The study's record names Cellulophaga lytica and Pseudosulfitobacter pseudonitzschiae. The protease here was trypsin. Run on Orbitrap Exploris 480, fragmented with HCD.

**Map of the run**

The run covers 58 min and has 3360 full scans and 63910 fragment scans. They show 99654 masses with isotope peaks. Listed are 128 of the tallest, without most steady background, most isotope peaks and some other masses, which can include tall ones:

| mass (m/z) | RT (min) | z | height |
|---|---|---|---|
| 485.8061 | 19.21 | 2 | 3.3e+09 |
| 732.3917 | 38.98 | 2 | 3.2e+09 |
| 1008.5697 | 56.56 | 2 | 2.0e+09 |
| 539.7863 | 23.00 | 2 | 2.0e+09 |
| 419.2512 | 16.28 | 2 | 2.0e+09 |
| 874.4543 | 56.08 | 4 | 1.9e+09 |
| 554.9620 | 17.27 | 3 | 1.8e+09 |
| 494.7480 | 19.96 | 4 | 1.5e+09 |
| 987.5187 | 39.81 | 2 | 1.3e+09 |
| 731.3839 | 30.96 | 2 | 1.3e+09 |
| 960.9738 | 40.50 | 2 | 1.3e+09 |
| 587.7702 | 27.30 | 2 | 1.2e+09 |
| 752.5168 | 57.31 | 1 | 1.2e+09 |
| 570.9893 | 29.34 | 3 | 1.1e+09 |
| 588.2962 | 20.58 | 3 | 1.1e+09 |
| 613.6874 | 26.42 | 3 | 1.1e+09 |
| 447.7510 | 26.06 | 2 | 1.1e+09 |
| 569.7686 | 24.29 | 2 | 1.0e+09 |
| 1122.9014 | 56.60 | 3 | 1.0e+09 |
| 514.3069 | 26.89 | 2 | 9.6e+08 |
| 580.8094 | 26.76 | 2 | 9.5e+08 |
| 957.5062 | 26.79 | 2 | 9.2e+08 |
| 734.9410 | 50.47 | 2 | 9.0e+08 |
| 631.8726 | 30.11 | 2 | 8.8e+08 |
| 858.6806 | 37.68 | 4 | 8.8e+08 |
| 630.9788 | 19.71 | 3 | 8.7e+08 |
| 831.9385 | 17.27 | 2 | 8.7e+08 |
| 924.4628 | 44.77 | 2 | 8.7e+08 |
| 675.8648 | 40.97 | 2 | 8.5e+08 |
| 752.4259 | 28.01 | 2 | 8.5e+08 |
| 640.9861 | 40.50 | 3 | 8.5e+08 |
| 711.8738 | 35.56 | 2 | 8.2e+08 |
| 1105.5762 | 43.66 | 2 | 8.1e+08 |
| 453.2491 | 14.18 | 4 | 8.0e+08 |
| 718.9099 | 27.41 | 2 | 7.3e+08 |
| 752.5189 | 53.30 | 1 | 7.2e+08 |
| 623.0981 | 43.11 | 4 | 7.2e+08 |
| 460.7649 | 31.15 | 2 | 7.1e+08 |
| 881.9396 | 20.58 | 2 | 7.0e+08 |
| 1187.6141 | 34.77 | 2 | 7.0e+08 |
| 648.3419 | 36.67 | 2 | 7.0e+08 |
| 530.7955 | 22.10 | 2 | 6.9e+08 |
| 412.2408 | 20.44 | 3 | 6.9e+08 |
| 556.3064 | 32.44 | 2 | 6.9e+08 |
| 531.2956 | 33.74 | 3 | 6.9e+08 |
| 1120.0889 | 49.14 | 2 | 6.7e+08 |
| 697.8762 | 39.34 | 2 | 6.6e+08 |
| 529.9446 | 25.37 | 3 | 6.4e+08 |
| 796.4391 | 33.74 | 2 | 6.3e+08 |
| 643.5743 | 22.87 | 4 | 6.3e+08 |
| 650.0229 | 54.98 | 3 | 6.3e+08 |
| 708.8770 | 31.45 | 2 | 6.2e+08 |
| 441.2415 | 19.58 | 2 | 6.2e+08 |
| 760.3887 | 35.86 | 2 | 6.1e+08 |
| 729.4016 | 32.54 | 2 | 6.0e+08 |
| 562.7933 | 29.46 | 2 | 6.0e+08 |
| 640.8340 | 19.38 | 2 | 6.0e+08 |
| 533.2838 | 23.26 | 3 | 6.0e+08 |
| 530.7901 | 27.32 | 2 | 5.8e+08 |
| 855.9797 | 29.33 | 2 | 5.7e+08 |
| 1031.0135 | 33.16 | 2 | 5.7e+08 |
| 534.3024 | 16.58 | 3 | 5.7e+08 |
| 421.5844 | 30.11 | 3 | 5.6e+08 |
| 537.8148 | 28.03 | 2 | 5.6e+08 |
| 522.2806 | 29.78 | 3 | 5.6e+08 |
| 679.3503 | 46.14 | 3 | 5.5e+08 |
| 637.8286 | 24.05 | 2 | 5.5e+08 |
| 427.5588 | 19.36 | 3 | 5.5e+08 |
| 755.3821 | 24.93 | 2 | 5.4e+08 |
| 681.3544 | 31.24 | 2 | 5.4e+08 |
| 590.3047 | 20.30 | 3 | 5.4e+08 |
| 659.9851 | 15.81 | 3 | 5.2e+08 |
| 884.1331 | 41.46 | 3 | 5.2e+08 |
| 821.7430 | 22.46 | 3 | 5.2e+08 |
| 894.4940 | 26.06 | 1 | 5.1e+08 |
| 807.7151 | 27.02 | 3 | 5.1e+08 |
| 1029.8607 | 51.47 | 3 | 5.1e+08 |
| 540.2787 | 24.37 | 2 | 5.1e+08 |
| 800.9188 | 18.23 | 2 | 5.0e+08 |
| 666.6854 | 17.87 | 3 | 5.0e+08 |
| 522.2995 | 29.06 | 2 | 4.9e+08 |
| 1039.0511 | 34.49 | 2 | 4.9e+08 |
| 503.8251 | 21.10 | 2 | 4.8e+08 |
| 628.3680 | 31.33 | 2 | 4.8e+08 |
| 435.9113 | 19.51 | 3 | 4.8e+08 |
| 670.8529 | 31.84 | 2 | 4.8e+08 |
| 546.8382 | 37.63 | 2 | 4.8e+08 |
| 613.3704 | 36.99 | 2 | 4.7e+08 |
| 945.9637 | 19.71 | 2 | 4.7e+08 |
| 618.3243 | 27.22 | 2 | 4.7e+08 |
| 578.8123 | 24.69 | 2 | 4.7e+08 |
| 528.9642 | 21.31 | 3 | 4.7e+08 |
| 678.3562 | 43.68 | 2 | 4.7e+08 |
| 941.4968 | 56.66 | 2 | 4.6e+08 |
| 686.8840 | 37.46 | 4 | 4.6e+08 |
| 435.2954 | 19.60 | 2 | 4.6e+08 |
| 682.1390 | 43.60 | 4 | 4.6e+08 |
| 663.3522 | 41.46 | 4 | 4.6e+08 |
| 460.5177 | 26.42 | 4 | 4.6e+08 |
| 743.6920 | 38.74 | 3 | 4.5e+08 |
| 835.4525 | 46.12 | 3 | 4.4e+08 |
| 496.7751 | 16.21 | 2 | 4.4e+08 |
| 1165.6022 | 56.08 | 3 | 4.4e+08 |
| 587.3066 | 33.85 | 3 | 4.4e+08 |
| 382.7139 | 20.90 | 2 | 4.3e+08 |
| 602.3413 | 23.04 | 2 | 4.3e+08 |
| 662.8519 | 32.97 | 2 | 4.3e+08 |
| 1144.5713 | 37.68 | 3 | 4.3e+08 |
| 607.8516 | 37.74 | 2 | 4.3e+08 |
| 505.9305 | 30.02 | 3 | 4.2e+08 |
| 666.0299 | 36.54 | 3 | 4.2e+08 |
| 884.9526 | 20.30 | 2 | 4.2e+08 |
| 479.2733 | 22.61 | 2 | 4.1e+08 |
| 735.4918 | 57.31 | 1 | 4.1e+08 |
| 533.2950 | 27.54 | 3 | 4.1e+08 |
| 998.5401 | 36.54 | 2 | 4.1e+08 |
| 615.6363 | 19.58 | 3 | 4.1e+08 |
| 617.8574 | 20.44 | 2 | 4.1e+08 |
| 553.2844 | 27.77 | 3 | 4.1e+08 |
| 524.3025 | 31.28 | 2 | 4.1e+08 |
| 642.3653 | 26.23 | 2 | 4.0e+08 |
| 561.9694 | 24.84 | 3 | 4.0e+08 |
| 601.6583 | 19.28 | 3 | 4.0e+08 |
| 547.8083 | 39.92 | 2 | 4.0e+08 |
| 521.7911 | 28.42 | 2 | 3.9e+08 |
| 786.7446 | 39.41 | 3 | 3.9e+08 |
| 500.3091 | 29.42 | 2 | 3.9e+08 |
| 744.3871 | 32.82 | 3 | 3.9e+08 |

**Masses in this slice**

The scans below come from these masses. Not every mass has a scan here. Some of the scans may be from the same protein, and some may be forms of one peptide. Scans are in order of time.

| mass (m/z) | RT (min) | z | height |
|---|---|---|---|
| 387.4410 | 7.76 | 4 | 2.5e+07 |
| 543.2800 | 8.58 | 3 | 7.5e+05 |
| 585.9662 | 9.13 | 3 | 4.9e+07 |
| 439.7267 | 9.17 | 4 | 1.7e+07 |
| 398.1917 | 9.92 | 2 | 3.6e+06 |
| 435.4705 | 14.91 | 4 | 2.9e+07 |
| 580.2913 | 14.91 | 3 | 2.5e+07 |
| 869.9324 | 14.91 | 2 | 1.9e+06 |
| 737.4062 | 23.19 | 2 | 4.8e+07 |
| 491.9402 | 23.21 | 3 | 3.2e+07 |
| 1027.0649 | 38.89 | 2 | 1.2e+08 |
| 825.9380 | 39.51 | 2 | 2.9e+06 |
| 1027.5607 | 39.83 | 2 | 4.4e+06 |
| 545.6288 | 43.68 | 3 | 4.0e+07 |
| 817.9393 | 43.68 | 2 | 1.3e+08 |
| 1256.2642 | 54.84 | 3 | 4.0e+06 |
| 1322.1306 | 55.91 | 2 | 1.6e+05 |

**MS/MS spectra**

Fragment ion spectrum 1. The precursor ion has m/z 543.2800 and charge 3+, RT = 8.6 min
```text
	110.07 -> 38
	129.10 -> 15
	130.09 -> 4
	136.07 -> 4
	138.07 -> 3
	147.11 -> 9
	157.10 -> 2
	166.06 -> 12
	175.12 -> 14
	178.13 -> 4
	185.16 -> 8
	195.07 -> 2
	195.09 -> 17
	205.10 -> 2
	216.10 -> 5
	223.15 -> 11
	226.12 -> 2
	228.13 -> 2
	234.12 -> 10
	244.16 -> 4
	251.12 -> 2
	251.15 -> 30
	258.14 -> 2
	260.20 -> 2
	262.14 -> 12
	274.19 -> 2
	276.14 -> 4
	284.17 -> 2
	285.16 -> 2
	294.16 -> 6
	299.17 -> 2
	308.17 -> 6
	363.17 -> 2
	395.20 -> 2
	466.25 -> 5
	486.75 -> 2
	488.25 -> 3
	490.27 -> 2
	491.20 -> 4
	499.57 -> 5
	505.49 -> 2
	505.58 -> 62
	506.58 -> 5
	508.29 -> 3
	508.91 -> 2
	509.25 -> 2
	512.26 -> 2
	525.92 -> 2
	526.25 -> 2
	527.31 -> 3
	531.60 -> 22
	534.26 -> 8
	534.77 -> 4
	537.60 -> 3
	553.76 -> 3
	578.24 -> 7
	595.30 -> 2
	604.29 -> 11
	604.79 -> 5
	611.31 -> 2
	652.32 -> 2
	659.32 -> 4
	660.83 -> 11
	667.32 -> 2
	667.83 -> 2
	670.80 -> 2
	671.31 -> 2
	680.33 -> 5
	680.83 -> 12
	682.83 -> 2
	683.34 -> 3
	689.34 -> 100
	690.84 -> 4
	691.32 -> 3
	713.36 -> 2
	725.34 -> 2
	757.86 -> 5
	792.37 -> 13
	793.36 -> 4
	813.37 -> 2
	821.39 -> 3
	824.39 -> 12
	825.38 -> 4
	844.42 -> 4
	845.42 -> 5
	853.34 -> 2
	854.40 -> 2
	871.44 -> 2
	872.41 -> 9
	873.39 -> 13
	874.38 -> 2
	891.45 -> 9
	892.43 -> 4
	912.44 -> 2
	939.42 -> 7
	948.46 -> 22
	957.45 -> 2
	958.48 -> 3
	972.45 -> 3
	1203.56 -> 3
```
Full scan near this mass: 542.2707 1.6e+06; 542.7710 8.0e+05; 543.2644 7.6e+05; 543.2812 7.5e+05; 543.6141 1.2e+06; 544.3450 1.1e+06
Sequence: LHGLTMHSERPGHR
Match probability: 99%
Source protein: aldehyde dehydrogenase (NAD(+)) (Celly_1128, F0RFK8)
Fragment annotation:
110.07,immonium H
175.12,y1
223.15,a2
251.15,b2
308.17,b3
466.25,y4
488.25,y8(2+)
505.58,y13(3+)
537.60,p-NH3(3+)
553.76,y9(2+)
604.29,y10(2+)
652.32,y11-NH3(2+)
660.83,y11(2+)
680.33,y12-H2O(2+)
680.83,y12-NH3(2+)
689.34,y12(2+)
757.86,y13(2+)
821.39,y7-NH3

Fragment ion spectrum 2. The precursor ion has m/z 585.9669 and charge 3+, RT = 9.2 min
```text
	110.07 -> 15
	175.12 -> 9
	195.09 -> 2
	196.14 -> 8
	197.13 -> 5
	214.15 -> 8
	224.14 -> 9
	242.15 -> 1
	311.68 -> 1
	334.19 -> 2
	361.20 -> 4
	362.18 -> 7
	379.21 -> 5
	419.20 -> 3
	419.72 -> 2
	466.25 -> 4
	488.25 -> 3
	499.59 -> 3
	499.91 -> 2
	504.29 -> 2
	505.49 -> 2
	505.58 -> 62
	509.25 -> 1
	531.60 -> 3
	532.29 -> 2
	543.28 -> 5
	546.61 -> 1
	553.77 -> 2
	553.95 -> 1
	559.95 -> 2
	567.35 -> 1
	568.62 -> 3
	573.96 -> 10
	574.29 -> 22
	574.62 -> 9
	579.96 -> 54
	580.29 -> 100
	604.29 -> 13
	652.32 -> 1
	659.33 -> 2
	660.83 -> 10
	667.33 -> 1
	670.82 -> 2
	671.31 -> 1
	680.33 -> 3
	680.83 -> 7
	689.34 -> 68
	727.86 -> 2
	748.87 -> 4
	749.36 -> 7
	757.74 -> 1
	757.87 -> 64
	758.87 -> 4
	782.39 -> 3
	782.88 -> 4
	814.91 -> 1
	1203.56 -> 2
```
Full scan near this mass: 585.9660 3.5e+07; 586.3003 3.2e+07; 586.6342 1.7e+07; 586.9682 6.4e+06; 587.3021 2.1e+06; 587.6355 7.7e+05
Compared with scan 1, the neutral mass is about 128.06 Da heavier. Shared peaks include scan 1's y4, y8(2+), y9(2+), y10(2+), y11(2+), y12(2+), y13(2+) and y13(3+). Moved by the same mass: that scan's b2 to 379.21 (b3 here).
Sequence: QLHGLTMHSERPGHR
Match probability: 99%
Source protein: aldehyde dehydrogenase (NAD(+)) (Celly_1128, F0RFK8)
Fragment annotation:
110.07,immonium H
175.12,y1
195.09,internal-HG
214.15,a2
224.14,b2-H2O
242.15,b2
311.68,y5(2+)
361.20,b3-H2O
362.18,b3-NH3
379.21,b3
419.20,b4-NH3
419.72,y7(2+)
466.25,y4
488.25,y8(2+)
505.58,y13(3+)
532.29,b5-NH3
543.28,y14(3+)
553.77,y9(2+)
579.96,p-H2O(3+)
580.29,p-NH3(3+)
604.29,y10(2+)
652.32,y11-NH3(2+)
660.83,y11(2+)
680.33,y12-H2O(2+)
680.83,y12-NH3(2+)
689.34,y12(2+)
748.87,y13-H2O(2+)
749.36,y13-NH3(2+)
757.87,y13(2+)
782.39,b14-H2O(2+)
782.88,b14-NH3(2+)

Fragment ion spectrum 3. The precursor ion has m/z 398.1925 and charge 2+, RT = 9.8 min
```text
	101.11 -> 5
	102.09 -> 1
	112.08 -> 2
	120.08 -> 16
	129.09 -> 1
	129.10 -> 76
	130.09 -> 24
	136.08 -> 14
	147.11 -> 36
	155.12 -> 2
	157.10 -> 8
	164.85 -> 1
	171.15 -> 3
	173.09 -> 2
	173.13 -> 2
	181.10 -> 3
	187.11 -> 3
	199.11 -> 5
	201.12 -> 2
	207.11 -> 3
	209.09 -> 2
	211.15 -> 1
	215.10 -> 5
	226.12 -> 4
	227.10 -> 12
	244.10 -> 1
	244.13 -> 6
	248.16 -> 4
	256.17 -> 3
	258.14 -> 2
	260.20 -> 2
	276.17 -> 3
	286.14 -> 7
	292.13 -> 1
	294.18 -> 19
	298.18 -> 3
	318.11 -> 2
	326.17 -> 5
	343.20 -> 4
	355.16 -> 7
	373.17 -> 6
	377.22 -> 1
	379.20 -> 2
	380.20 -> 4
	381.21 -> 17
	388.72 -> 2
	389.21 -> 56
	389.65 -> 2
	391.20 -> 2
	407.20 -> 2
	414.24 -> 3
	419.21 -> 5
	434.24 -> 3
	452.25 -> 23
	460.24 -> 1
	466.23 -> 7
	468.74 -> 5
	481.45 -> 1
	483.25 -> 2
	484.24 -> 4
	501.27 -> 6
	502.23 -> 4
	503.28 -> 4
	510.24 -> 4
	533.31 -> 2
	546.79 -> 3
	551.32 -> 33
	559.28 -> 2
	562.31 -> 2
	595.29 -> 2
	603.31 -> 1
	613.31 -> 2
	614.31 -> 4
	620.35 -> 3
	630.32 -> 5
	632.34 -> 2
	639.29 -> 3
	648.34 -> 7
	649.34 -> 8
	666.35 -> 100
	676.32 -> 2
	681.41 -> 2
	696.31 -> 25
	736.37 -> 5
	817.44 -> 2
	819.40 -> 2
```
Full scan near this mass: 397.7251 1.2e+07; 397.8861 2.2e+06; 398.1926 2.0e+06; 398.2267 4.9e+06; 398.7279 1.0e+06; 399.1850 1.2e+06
Sequence: VGEMMTK
Match probability: 99%
Source protein: aldehyde dehydrogenase (NAD(+)) (Celly_1128, F0RFK8)
Fragment annotation:
101.11,immonium K
129.10,a2
130.09,y1-NH3
147.11,y1
157.10,b2
248.16,y2
258.14,a3
286.14,b3
318.11,internal-GEM
379.20,y3
510.24,y4
639.29,y5
696.31,y6
Further peaks fit a co-eluting peptide: KDVASFK, charge 2, m/z 397.72; its peaks: b2 244.13, y2 294.18, b3 343.20, y3 381.21, b4 414.24, y4 452.25, b5 501.27, y5 551.32, b6 648.34, y6 666.35

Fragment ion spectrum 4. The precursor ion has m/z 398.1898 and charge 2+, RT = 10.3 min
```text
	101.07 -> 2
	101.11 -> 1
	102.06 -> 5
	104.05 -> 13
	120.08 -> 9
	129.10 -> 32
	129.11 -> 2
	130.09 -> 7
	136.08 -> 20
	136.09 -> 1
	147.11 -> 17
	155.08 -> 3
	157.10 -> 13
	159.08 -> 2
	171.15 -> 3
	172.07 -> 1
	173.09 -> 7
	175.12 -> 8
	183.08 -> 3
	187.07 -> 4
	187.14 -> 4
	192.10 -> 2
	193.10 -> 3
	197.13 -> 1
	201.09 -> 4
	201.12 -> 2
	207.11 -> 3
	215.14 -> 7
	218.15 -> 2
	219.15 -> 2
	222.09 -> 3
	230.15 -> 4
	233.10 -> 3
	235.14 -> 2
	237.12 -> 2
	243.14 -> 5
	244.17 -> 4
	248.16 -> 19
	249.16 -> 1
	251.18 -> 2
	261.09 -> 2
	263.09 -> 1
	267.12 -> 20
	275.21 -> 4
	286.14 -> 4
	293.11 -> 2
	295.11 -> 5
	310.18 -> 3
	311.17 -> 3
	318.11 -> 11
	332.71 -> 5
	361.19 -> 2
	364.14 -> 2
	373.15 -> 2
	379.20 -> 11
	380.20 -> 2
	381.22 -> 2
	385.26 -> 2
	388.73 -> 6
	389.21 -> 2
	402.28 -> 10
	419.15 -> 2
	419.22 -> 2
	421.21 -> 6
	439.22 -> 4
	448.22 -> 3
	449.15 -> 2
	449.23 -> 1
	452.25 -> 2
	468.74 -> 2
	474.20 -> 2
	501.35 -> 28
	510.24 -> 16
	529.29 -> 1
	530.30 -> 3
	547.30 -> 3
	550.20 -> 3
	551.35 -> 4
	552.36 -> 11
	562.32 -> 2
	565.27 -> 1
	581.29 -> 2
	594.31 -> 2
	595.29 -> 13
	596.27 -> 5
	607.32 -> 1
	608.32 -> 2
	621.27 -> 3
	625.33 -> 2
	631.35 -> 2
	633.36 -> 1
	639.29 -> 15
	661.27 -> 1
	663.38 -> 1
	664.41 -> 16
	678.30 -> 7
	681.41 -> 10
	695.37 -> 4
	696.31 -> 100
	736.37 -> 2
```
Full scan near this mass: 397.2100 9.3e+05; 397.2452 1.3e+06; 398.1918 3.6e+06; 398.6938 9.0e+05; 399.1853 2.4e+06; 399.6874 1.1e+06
The same precursor as scan 3. The peaks in common include scan 3's b2, b3, y1, y2, y3, y4, y5 and y6.
Sequence: VGEMMTK
Match probability: 99%
Source protein: aldehyde dehydrogenase (NAD(+)) (Celly_1128, F0RFK8)
Fragment annotation:
101.11,immonium K
102.06,immonium E
104.05,immonium M
129.10,a2
130.09,y1-NH3
147.11,y1
157.10,b2
159.08,internal-GE-CO
187.07,internal-GE
230.15,y2-H2O
233.10,internal-MT
248.16,y2
261.09,internal-EM
286.14,b3
318.11,internal-GEM
361.19,y3-H2O
364.14,internal-MMT
379.20,y3
449.15,internal-GEMM
510.24,y4
621.27,y5-H2O
639.29,y5
678.30,y6-H2O
696.31,y6

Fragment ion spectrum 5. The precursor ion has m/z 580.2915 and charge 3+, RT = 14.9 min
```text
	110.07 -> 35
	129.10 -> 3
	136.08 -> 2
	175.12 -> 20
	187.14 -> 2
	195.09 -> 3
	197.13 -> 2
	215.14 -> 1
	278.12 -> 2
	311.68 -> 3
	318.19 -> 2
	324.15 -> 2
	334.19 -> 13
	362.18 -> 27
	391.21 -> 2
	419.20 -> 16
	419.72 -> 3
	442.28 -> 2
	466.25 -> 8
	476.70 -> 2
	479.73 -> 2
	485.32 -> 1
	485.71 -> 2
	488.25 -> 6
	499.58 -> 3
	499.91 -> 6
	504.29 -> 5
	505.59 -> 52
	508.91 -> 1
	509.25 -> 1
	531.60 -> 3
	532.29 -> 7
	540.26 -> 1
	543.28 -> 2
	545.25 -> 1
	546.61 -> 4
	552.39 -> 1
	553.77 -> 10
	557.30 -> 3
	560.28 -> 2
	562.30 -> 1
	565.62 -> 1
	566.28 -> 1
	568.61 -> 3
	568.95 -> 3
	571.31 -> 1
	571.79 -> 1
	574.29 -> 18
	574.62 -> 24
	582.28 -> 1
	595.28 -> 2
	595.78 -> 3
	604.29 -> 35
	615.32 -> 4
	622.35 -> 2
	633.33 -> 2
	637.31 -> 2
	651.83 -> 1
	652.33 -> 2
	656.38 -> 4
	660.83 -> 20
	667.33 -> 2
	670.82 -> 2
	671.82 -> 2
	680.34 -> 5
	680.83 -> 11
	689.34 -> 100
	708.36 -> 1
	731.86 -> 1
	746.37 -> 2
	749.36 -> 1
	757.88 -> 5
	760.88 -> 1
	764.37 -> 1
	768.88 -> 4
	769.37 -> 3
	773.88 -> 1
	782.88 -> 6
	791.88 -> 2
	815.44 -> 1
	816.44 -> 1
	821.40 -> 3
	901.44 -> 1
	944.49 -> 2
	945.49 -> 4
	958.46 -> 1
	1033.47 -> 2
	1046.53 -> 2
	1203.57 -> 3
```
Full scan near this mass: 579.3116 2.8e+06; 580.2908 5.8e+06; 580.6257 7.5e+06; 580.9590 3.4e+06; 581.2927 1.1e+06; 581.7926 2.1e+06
Relative to scan 2, this peptide measures about 17.03 Da lighter. The peaks in common include scan 2's y8(2+), y9(2+), y10(2+), y11(2+), y12(2+), y13(2+), y13(3+) and y14(3+). Shifted by that mass: scan 2's b3 to 362.18.
Sequence: (pyro)-QLHGLTMHSERPGHR
Match probability: 99%
Source protein: aldehyde dehydrogenase (NAD(+)) (Celly_1128, F0RFK8)
Fragment annotation:
110.07,immonium H
175.12,y1
187.14,internal-LT-CO
195.09,internal-HG
197.13,a2
215.14,internal-LT
311.68,y5(2+)
334.19,a3
362.18,b3
391.21,a4
419.20,b4
419.72,y7(2+)
466.25,y4
479.73,y8-NH3(2+)
488.25,y8(2+)
504.29,a5
505.59,y13(3+)
532.29,b5
543.28,y14(3+)
545.25,y9-NH3(2+)
553.77,y9(2+)
574.29,p-H2O(3+)
574.62,p-NH3(3+)
595.28,y10-H2O(2+)
595.78,y10-NH3(2+)
604.29,y10(2+)
615.32,b6-H2O
622.35,y5
633.33,b6
637.31,b11(2+)
651.83,y11-H2O(2+)
652.33,y11-NH3(2+)
660.83,y11(2+)
680.34,y12-H2O(2+)
680.83,y12-NH3(2+)
689.34,y12(2+)
746.37,b7-H2O
749.36,y13-NH3(2+)
757.88,y13(2+)
764.37,b7
773.88,b14-H2O(2+)
782.88,b14(2+)
821.40,y7-NH3
901.44,b8
958.46,y8-NH3

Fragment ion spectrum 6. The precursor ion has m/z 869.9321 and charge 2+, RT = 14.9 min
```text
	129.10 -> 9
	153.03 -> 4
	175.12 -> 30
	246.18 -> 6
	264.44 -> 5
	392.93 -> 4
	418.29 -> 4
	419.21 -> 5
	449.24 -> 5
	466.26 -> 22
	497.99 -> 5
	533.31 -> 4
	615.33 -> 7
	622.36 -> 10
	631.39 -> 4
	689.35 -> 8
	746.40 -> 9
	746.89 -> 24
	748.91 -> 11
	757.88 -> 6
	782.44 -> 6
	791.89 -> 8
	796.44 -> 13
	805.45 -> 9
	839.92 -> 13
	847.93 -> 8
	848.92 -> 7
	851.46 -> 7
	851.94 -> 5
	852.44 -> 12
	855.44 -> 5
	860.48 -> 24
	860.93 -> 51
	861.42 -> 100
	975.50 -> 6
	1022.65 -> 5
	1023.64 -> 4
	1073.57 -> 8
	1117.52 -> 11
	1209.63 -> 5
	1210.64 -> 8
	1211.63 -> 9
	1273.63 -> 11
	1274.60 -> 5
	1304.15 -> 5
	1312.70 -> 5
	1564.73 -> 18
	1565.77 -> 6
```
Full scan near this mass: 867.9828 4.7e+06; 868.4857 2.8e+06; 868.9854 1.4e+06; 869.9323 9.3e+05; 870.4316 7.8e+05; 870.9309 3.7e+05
Same neutral mass as scan 5, at another charge and at about the same time. The peaks in common include scan 5's b4, y1, y4, y5, y12(2+) and y13(2+).
Sequence: (pyro)-QLHGLTMHSERPGHR
Match probability: 99%
Source protein: aldehyde dehydrogenase (NAD(+)) (Celly_1128, F0RFK8)
Fragment annotation:
175.12,y1
419.21,b4
466.26,y4
615.33,b6-H2O
622.36,y5
689.35,y12(2+)
757.88,y13(2+)
860.93,p-H2O(2+)
861.42,p-NH3(2+)
975.50,y8
1117.52,b10
1273.63,b11
1564.73,b14

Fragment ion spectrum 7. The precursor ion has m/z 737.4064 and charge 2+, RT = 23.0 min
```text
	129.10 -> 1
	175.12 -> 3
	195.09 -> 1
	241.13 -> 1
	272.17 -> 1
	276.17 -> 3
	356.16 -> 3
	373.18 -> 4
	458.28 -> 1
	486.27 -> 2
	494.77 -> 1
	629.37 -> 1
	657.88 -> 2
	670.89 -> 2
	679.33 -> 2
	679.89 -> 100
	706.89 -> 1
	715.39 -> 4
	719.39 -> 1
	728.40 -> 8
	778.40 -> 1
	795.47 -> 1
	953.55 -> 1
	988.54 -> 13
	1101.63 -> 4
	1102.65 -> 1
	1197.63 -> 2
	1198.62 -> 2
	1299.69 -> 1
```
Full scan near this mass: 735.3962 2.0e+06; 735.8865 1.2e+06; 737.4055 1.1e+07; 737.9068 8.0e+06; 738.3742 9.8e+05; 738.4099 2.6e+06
Sequence: DTRIPLVSATGSTR
Match probability: 99%
Source protein: aldehyde dehydrogenase (NAD(+)) (Celly_1128, F0RFK8)
Fragment annotation:
175.12,y1
276.17,y2
356.16,b3-NH3
373.18,b3
458.28,a4
486.27,b4
494.77,y10(2+)
629.37,y12(2+)
670.89,y13-H2O(2+)
679.33,y7
679.89,y13(2+)
728.40,p-H2O(2+)
778.40,y8
795.47,b7
953.55,b9
988.54,y10
1101.63,y11
1299.69,b13

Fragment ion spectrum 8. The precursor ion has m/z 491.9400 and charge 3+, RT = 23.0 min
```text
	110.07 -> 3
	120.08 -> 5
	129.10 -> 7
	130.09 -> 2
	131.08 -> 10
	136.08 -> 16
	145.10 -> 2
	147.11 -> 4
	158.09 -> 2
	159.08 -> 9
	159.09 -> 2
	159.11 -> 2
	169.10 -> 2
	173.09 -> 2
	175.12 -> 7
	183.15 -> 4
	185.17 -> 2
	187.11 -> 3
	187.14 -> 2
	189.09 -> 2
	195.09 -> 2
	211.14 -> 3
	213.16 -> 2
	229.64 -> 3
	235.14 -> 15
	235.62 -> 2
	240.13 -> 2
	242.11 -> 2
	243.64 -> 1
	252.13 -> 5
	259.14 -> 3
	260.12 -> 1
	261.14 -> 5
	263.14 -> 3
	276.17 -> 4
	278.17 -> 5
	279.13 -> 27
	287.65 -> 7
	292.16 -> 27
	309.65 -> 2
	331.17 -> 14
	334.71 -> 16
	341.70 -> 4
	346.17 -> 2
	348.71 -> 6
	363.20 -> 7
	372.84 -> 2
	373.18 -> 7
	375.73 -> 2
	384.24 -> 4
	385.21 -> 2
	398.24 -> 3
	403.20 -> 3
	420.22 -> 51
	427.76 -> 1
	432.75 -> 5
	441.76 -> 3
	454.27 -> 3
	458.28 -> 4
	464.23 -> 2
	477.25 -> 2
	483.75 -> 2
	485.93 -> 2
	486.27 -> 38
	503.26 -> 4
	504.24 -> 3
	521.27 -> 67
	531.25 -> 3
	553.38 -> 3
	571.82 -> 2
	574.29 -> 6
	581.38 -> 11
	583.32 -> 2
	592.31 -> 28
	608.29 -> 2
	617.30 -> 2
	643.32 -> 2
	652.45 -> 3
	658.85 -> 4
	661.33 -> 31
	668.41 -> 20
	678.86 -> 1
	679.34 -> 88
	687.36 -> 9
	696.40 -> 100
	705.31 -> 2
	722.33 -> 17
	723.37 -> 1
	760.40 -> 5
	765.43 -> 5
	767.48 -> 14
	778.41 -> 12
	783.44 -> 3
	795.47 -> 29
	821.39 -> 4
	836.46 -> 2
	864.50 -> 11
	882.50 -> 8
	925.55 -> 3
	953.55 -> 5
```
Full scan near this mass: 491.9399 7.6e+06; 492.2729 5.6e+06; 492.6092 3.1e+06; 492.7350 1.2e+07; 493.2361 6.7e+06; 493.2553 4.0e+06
The same neutral mass as scan 7, at another charge and at about the same time. The peaks in common include scan 7's b3, b4, b7, b9, y1, y2, y7 and y8.
Sequence: DTRIPLVSATGSTR
Match probability: 99%
Source protein: aldehyde dehydrogenase (NAD(+)) (Celly_1128, F0RFK8)
Fragment annotation:
131.08,internal-SA-CO
145.10,internal-AT-CO
158.09,y1-NH3
159.08,internal-SA
159.11,internal-VS-CO
169.10,internal-VS-H2O
173.09,internal-AT
175.12,y1
183.15,internal-IP-CO
185.17,internal-LV-CO
187.11,internal-VS
189.09,a2
211.14,internal-IP
213.16,internal-LV
242.11,internal-SAT-H2O
243.64,b4(2+)
252.13,y5-H2O(2+)
259.14,y2-NH3
260.12,internal-SAT
261.14,y5(2+)
276.17,y2
287.65,y6-H2O(2+)
292.16,b5(2+)
331.17,y7-H2O(2+)
346.17,y3-NH3
348.71,b6(2+)
363.20,y3
373.18,b3
398.24,b7(2+)
403.20,y4-NH3
420.22,y4
432.75,b8-H2O(2+)
441.76,b8(2+)
486.27,b4
503.26,y5-H2O
504.24,y5-NH3
521.27,y5
574.29,y6-H2O
583.32,b5
592.31,y6
661.33,y7-H2O
668.41,a6
679.34,y7
696.40,b6
760.40,y8-H2O
767.48,a7
778.41,y8
795.47,b7
864.50,b8-H2O
882.50,b8
925.55,a9
953.55,b9

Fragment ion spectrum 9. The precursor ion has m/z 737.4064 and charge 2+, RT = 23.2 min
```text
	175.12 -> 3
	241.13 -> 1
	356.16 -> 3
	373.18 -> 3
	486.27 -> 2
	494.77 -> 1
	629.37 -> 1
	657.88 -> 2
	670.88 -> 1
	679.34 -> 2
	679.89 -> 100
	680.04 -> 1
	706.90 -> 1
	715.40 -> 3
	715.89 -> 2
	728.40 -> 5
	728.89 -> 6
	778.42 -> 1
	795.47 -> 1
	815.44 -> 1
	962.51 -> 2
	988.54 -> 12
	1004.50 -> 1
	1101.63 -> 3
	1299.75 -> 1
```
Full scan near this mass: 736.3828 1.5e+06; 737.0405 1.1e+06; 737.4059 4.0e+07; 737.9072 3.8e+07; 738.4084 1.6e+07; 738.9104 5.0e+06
The same precursor as scan 7 and at about the same time. The peaks in common include that scan's y1, y7, y8, y10, y10(2+), y11, y12(2+) and y13(2+).
Sequence: DTRIPLVSATGSTR
Match probability: 99%
Source protein: aldehyde dehydrogenase (NAD(+)) (Celly_1128, F0RFK8)
Fragment annotation:
175.12,y1
356.16,b3-NH3
373.18,b3
486.27,b4
494.77,y10(2+)
629.37,y12(2+)
670.88,y13-H2O(2+)
679.34,y7
679.89,y13(2+)
728.40,p-H2O(2+)
728.89,p-NH3(2+)
778.42,y8
795.47,b7
988.54,y10
1101.63,y11

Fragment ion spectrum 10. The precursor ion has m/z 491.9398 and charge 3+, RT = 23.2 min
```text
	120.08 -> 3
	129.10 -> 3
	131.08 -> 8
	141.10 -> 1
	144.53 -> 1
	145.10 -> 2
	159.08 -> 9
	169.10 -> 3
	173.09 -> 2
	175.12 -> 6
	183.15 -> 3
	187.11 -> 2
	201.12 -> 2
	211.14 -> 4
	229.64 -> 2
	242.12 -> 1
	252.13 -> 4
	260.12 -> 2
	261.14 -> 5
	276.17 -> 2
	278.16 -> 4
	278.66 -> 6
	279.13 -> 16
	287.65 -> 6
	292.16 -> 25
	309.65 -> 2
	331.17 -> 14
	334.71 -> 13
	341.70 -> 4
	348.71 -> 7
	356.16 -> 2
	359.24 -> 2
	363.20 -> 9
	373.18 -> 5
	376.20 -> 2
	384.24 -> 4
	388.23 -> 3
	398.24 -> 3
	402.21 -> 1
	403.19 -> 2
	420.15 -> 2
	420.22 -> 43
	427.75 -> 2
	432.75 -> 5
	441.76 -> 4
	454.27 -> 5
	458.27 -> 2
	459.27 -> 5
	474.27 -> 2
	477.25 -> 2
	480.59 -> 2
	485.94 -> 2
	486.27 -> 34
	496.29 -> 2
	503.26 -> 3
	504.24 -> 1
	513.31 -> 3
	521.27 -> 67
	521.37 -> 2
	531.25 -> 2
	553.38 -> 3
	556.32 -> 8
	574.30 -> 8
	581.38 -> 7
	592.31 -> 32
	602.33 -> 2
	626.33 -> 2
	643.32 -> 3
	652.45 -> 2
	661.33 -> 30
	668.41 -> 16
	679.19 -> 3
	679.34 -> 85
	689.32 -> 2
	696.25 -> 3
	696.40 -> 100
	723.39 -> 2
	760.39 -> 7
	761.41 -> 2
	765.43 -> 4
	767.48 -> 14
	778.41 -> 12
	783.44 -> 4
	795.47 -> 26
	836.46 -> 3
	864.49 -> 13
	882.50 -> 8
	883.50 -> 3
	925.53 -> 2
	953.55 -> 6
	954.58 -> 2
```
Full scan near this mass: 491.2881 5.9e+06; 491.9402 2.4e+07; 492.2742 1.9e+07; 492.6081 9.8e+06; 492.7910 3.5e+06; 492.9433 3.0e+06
The same precursor as scan 8 and at about the same time. The peaks in common include that scan's y2, y3, y4, y5, y5(2+), y6, y7 and y8.
Sequence: DTRIPLVSATGSTR
Match probability: 99%
Source protein: aldehyde dehydrogenase (NAD(+)) (Celly_1128, F0RFK8)
Fragment annotation:
131.08,internal-SA-CO
145.10,internal-AT-CO
159.08,internal-SA
169.10,internal-VS-H2O
173.09,internal-AT
175.12,y1
183.15,internal-IP-CO
187.11,internal-VS
211.14,internal-IP
242.12,internal-SAT-H2O
252.13,y5-H2O(2+)
260.12,internal-SAT
261.14,y5(2+)
276.17,y2
287.65,y6-H2O(2+)
292.16,b5(2+)
331.17,y7-H2O(2+)
348.71,b6(2+)
356.16,b3-NH3
363.20,y3
373.18,b3
398.24,b7(2+)
403.19,y4-NH3
420.22,y4
432.75,b8-H2O(2+)
441.76,b8(2+)
458.27,a4
485.94,p-H2O(3+)
486.27,b4
503.26,y5-H2O
504.24,y5-NH3
521.27,y5
574.30,y6-H2O
592.31,y6
661.33,y7-H2O
668.41,a6
679.34,y7
696.40,b6
760.39,y8-H2O
767.48,a7
778.41,y8
795.47,b7
864.49,b8-H2O
882.50,b8
953.55,b9

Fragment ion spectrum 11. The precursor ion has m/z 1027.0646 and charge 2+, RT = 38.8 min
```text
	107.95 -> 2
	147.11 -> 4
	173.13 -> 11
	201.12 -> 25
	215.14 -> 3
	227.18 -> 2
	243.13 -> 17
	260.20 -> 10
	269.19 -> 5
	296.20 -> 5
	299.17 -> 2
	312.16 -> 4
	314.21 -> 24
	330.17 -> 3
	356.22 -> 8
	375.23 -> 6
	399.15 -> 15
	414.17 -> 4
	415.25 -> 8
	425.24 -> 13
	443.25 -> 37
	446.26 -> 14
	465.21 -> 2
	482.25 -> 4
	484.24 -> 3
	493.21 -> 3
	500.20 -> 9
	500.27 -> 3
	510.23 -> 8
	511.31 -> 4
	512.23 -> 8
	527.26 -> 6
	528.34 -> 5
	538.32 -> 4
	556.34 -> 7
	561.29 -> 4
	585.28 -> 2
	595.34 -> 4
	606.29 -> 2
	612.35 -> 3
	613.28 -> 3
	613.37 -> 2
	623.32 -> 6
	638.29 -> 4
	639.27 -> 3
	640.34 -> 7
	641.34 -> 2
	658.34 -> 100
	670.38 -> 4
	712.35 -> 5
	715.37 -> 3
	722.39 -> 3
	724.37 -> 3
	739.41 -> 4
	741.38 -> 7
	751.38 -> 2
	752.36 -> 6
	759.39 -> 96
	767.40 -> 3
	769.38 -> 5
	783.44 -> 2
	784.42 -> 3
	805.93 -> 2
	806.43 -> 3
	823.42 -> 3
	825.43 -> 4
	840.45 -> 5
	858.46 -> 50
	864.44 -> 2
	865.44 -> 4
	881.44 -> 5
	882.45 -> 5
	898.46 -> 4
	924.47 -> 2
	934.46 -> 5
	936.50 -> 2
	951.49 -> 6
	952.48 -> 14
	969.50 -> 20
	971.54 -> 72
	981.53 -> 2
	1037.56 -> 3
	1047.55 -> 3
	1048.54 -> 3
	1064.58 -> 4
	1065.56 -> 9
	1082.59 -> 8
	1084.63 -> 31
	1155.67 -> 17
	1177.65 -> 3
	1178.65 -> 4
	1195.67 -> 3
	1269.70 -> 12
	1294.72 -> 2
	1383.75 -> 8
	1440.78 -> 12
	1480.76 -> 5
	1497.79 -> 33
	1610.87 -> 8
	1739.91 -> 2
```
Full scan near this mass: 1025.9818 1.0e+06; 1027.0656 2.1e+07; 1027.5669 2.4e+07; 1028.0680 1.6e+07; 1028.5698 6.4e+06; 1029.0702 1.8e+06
Sequence: SLLELGGNNAIIVTPDADIK
Match probability: 99%
Source protein: aldehyde dehydrogenase (NAD(+)) (Celly_1128, F0RFK8)
Fragment annotation:
147.11,y1
173.13,a2
201.12,b2
215.14,internal-LE-CO
227.18,internal-LL
243.13,internal-LE
260.20,y2
296.20,b3-H2O
299.17,internal-NAI
314.21,b3
356.22,internal-LLE
375.23,y3
399.15,internal-PDAD
415.25,a4
425.24,b4-H2O
443.25,b4
446.26,y4
512.23,internal-PDADI
528.34,a5
538.32,b5-H2O
556.34,b5
561.29,y5
595.34,b6-H2O
658.34,y6
670.38,b7
741.38,y7-H2O
759.39,y7
767.40,b8-NH3
784.42,b8
805.93,y16(2+)
806.43,y16(2+) M+1
840.45,y8-H2O
858.46,y8
881.44,b9-NH3
898.46,b9
951.49,b10-H2O
952.48,b10-NH3
969.50,b10
971.54,y9
1064.58,b11-H2O
1065.56,b11-NH3
1082.59,b11
1084.63,y10
1155.67,y11
1177.65,b12-H2O
1178.65,b12-NH3
1195.67,b12
1269.70,y12
1383.75,y13
1440.78,y14
1480.76,y15-NH3
1497.79,y15
1610.87,y16
1739.91,y17

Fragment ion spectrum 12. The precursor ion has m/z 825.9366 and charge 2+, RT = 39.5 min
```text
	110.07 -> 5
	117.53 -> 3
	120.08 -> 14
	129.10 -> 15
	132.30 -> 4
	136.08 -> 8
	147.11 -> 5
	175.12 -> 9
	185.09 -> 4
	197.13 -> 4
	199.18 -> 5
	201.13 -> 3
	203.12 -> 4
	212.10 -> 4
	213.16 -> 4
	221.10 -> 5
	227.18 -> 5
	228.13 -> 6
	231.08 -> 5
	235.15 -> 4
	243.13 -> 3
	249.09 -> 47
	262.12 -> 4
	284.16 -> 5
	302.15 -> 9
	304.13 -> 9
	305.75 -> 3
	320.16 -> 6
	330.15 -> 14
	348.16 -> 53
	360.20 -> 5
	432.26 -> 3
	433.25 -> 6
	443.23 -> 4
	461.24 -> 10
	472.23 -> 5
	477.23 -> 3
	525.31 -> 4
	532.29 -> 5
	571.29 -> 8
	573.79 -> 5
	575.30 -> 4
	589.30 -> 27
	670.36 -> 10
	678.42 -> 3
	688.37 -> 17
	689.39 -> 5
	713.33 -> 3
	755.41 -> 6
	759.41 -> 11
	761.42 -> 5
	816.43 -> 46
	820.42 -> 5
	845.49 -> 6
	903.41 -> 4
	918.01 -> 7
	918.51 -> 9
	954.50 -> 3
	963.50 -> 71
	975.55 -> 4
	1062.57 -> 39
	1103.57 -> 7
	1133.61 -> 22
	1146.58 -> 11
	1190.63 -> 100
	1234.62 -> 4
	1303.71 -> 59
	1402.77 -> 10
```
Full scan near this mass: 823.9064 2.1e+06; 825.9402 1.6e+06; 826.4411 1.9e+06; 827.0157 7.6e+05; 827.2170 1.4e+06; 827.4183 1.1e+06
Sequence: M(ox)TVIGAVFGAVGTAGQR
Match probability: 99%
Source protein: aldehyde dehydrogenase (NAD(+)) (Celly_1128, F0RFK8)
Fragment annotation:
120.08,immonium F
175.12,y1
185.09,b2-CH4SO
201.13,internal-TV
213.16,internal-VI
221.10,a2
228.13,internal-GAV
231.08,b2-H2O
249.09,b2
320.16,a3
330.15,b3-H2O
348.16,b3
360.20,y3
433.25,a4
443.23,b4-H2O
461.24,b4
525.31,b6-CH4SO
532.29,y5
571.29,b6-H2O
589.30,b6
670.36,b7-H2O
688.37,b7
759.41,y8
816.43,y9
963.50,b10
1062.57,b11
1133.61,y12
1190.63,y13
1303.71,y14
1402.77,y15

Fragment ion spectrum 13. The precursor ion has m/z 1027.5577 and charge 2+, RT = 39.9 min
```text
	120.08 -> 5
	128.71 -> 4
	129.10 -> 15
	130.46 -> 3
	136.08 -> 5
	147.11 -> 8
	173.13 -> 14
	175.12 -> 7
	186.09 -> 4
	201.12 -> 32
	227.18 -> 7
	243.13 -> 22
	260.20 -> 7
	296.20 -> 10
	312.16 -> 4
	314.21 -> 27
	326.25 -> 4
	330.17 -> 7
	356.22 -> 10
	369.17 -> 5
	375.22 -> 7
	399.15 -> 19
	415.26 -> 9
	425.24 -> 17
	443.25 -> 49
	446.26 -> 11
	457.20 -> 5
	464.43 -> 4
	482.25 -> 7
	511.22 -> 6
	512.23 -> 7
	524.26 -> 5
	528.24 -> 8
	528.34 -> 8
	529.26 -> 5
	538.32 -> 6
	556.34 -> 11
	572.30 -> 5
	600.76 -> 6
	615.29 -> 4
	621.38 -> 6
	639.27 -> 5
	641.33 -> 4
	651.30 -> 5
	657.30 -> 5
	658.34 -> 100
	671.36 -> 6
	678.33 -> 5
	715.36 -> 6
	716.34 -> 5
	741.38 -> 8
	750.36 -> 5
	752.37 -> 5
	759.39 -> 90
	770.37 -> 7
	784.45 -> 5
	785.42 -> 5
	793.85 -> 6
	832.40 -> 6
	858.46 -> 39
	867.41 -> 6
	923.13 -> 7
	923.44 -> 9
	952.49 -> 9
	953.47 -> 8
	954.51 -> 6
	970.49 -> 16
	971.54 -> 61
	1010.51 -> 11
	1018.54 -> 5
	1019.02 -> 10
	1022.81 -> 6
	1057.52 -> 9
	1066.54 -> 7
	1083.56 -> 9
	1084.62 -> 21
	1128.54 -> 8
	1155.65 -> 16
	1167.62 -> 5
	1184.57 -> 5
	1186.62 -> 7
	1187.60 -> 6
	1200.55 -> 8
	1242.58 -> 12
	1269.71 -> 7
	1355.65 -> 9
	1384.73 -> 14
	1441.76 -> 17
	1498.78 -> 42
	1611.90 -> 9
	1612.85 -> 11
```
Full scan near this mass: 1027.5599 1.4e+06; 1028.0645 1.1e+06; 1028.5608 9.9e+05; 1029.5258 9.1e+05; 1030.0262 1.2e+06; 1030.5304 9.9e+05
Relative to scan 11, this peptide measures about 0.99 Da heavier. Recurring here: that scan's y4, y6, y7, y8, y9, y10, y11 and y12. Shifted by that mass: scan 11's b8 to 785.42, b10 to 970.49, b11 to 1083.56, y13 to 1384.73, y14 to 1441.76.
Sequence: SLLELGGN(deam)NAIIVTPDADIK
Match probability: 95%
Source protein: aldehyde dehydrogenase (NAD(+)) (Celly_1128, F0RFK8)
Fragment annotation:
129.10,y1-H2O
147.11,y1
173.13,a2
186.09,internal-NA
201.12,b2
227.18,internal-LL
243.13,internal-LE
260.20,y2
296.20,b3-H2O
314.21,b3
326.25,internal-IIV
375.22,y3
399.15,internal-PDAD
415.26,a4
425.24,b4-H2O
443.25,b4
446.26,y4
512.23,internal-PDADI
528.34,a5
538.32,b5-H2O
556.34,b5
641.33,y6-NH3
658.34,y6
741.38,y7-H2O
759.39,y7
785.42,b8
858.46,y8
952.49,b10-H2O
953.47,b10-NH3
954.51,y9-NH3
970.49,b10
971.54,y9
1018.54,p-H2O(2+)
1019.02,p-NH3(2+)
1066.54,b11-NH3
1083.56,b11
1084.62,y10
1155.65,y11
1269.71,y12
1384.73,y13
1441.76,y14
1498.78,y15

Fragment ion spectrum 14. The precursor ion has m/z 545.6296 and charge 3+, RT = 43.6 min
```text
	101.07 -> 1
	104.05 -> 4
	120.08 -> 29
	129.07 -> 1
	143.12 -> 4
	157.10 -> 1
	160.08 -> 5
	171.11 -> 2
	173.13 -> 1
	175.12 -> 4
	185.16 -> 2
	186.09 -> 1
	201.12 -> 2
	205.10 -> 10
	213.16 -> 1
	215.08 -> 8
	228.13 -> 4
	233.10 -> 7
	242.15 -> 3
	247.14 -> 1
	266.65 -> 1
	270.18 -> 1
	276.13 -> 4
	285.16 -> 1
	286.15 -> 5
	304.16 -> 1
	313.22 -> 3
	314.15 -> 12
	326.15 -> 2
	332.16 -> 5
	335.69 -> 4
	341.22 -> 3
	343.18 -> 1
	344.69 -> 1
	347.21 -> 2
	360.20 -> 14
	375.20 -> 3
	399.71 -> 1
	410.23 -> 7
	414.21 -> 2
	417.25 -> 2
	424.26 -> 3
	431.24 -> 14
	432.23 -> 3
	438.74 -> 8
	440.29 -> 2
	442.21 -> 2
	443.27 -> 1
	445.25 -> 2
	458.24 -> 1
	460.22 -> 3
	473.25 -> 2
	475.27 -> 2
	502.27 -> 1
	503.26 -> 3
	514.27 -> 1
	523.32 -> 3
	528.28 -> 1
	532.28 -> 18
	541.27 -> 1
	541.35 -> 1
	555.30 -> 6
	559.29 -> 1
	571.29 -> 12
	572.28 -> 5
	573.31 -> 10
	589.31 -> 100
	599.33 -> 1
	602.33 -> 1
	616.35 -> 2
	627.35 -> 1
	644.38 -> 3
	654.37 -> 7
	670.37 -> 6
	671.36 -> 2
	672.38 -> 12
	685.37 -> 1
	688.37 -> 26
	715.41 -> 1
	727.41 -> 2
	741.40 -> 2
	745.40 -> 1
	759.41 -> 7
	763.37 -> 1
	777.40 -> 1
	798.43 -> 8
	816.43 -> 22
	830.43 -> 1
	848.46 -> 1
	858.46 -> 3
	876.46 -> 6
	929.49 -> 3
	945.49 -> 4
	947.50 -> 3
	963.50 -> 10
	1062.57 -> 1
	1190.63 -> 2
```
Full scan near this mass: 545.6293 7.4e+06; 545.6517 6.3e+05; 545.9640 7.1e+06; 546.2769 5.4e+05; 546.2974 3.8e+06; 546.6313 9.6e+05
Against scan 12, the neutral mass is about 15.99 Da lighter. The peaks in common include scan 12's y1, y3, y5, y8, y9 and y13. Shifted by that mass: scan 12's b2 to 233.10, b3 to 332.16, b4 to 445.25, b6 to 573.31, b7 to 672.38.
Sequence: MTVIGAVFGAVGTAGQR
Match probability: 99%
Source protein: aldehyde dehydrogenase (NAD(+)) (Celly_1128, F0RFK8)
Fragment annotation:
101.07,immonium Q
104.05,immonium M
120.08,immonium F
129.07,internal-GA
143.12,internal-IG-CO
157.10,internal-VG
171.11,internal-IG
173.13,internal-TV-CO
175.12,y1
185.16,internal-VI-CO
186.09,internal-GQ
201.12,internal-TV
205.10,a2
213.16,internal-VI
215.08,b2-H2O
228.13,internal-GAV
233.10,b2
242.15,internal-IGA
247.14,internal-VF
266.65,y5(2+)
270.18,internal-VIG
276.13,internal-FGA
285.16,internal-GAVG
286.15,y2-NH3
304.16,internal-VFG
314.15,b3-H2O
332.16,b3
335.69,y7-H2O(2+)
341.22,internal-VIGA
343.18,y3-NH3
344.69,y7(2+)
360.20,y3
375.20,internal-GAVF
399.71,y9-H2O(2+)
414.21,y4-NH3
417.25,a4
431.24,y4
445.25,b4
473.25,y10-H2O(2+)
502.27,b5
514.27,y5-H2O
532.28,y5
555.30,b6-H2O
571.29,y6-H2O
572.28,y6-NH3
573.31,b6
589.31,y6
644.38,a7
654.37,b7-H2O
670.37,y7-H2O
672.38,b7
688.37,y7
741.40,y8-H2O
759.41,y8
798.43,y9-H2O
816.43,y9
858.46,b9-H2O
876.46,b9
929.49,b10-H2O
945.49,y10-H2O
947.50,b10
963.50,y10
1062.57,y11
1190.63,y13

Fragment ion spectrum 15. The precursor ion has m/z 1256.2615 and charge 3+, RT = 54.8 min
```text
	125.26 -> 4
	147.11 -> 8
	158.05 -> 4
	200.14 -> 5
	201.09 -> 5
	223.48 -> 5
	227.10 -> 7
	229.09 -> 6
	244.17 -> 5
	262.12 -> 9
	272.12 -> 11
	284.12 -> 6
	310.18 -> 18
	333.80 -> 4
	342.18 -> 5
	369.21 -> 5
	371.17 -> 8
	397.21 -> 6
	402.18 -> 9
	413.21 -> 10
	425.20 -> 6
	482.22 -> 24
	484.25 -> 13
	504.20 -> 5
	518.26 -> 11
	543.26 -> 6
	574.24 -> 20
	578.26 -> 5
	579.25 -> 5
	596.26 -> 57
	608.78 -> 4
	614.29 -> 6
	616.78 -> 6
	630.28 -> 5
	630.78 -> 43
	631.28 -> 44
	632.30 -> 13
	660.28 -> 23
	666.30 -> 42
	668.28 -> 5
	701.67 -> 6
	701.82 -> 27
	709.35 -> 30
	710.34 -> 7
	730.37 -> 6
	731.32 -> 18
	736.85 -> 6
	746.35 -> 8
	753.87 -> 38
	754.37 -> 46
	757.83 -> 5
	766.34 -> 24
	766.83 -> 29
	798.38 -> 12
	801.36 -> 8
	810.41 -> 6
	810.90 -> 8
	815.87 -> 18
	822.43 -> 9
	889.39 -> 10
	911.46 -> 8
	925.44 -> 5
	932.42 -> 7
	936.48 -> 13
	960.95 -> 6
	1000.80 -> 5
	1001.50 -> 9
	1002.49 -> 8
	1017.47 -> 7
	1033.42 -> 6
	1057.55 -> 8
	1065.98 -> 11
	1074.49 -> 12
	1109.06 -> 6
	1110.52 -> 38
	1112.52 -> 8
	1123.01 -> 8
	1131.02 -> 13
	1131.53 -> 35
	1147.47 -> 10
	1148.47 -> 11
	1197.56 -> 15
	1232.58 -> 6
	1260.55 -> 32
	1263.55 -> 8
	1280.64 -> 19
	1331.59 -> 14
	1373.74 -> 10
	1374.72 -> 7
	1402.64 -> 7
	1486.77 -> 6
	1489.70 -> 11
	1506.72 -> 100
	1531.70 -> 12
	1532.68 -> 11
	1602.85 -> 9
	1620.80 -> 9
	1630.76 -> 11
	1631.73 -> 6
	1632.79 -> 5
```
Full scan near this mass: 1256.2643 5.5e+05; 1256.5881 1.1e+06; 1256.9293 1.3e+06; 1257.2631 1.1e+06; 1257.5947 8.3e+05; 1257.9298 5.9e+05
Sequence: TPMC[+71.0371]GVAC[+71.0371]QNIAAEVFAANNLPEGIC[+71.0371]NLINGDYK
Match probability: 90%
Source protein: aldehyde dehydrogenase (NAD(+)) (Celly_1128, F0RFK8)
Fragment annotation:
147.11,y1
201.09,internal-AE
227.10,internal-PE
229.09,internal-NN
272.12,internal-AAE
284.12,internal-PEG
310.18,y2
342.18,internal-NNL
371.17,internal-AANN
397.21,internal-LPEG
402.18,internal-IC[+71.0371]N
413.21,internal-ANNL
425.20,y3
482.22,y4
504.20,b4
578.26,y5-H2O
579.25,y5-NH3
596.26,y5
630.28,internal-PMC[+71.0371]GVA
632.30,y11-NH3(2+)
660.28,b6
709.35,y6
731.32,b7
753.87,y13(2+)
754.37,y13(2+) M+1
810.41,y14(2+)
822.43,y7
936.48,y8
1033.42,b9
1110.52,y9
1147.47,b10
1148.47,b10 M+1
1260.55,b11
1280.64,y11
1331.59,b12
1402.64,b13
1489.70,y13-NH3
1506.72,y13
1630.76,b15

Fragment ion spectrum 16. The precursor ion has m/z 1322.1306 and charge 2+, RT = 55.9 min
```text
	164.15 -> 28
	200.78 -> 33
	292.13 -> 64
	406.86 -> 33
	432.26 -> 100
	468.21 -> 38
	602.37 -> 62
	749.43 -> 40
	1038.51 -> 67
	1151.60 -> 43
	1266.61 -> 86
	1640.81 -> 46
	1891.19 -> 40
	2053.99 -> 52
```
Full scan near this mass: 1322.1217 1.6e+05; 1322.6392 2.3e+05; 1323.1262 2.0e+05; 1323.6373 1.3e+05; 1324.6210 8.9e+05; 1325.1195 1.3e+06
Sequence: YQEGLGEVQEMIDIC[+71.0371]DFAVGLSR
Match probability: 90%
Source protein: aldehyde dehydrogenase (NAD(+)) (Celly_1128, F0RFK8)
Fragment annotation:
292.13,b2
432.26,y4
602.37,y6
749.43,y7
1038.51,y9
1151.60,y10
1266.61,y11

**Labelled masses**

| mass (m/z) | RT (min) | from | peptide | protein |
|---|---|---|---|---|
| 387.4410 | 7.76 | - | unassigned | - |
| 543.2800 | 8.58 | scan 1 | LHGLTMHSERPGHR | aldehyde dehydrogenase (NAD(+)) (F0RFK8) |
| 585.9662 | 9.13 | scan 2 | QLHGLTMHSERPGHR | aldehyde dehydrogenase (NAD(+)) (F0RFK8) |
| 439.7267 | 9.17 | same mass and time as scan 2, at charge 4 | QLHGLTMHSERPGHR | aldehyde dehydrogenase (NAD(+)) (F0RFK8) |
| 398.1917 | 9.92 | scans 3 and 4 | VGEMMTK | aldehyde dehydrogenase (NAD(+)) (F0RFK8) |
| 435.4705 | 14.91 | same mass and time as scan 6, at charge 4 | (pyro)-QLHGLTMHSERPGHR | aldehyde dehydrogenase (NAD(+)) (F0RFK8) |
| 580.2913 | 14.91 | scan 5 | (pyro)-QLHGLTMHSERPGHR | aldehyde dehydrogenase (NAD(+)) (F0RFK8) |
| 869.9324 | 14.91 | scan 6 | (pyro)-QLHGLTMHSERPGHR | aldehyde dehydrogenase (NAD(+)) (F0RFK8) |
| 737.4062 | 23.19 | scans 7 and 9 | DTRIPLVSATGSTR | aldehyde dehydrogenase (NAD(+)) (F0RFK8) |
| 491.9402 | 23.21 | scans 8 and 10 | DTRIPLVSATGSTR | aldehyde dehydrogenase (NAD(+)) (F0RFK8) |
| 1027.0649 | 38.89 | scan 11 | SLLELGGNNAIIVTPDADIK | aldehyde dehydrogenase (NAD(+)) (F0RFK8) |
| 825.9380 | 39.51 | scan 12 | M(ox)TVIGAVFGAVGTAGQR | aldehyde dehydrogenase (NAD(+)) (F0RFK8) |
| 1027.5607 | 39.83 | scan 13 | SLLELGGN(deam)NAIIVTPDADIK | aldehyde dehydrogenase (NAD(+)) (F0RFK8) |
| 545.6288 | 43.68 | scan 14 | MTVIGAVFGAVGTAGQR | aldehyde dehydrogenase (NAD(+)) (F0RFK8) |
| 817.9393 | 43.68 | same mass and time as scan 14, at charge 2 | MTVIGAVFGAVGTAGQR | aldehyde dehydrogenase (NAD(+)) (F0RFK8) |
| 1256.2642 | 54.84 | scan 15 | TPMC[+71.0371]GVAC[+71.0371]QNIAAEVFAANNLPEGIC[+71.0371]NLINGDYK | aldehyde dehydrogenase (NAD(+)) (F0RFK8) |
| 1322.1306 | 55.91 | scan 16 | YQEGLGEVQEMIDIC[+71.0371]DFAVGLSR | aldehyde dehydrogenase (NAD(+)) (F0RFK8) |

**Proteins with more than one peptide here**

- Scans 1, 2, 3, 4, 5, 6, 7, 8, 9, 10, 11, 12, 13, 14, 15 and 16: 8 peptides of aldehyde dehydrogenase (NAD(+)) (Celly_1128, F0RFK8). These scans cover residues 113-150, 196-250 and 266-302 of its 517 residues.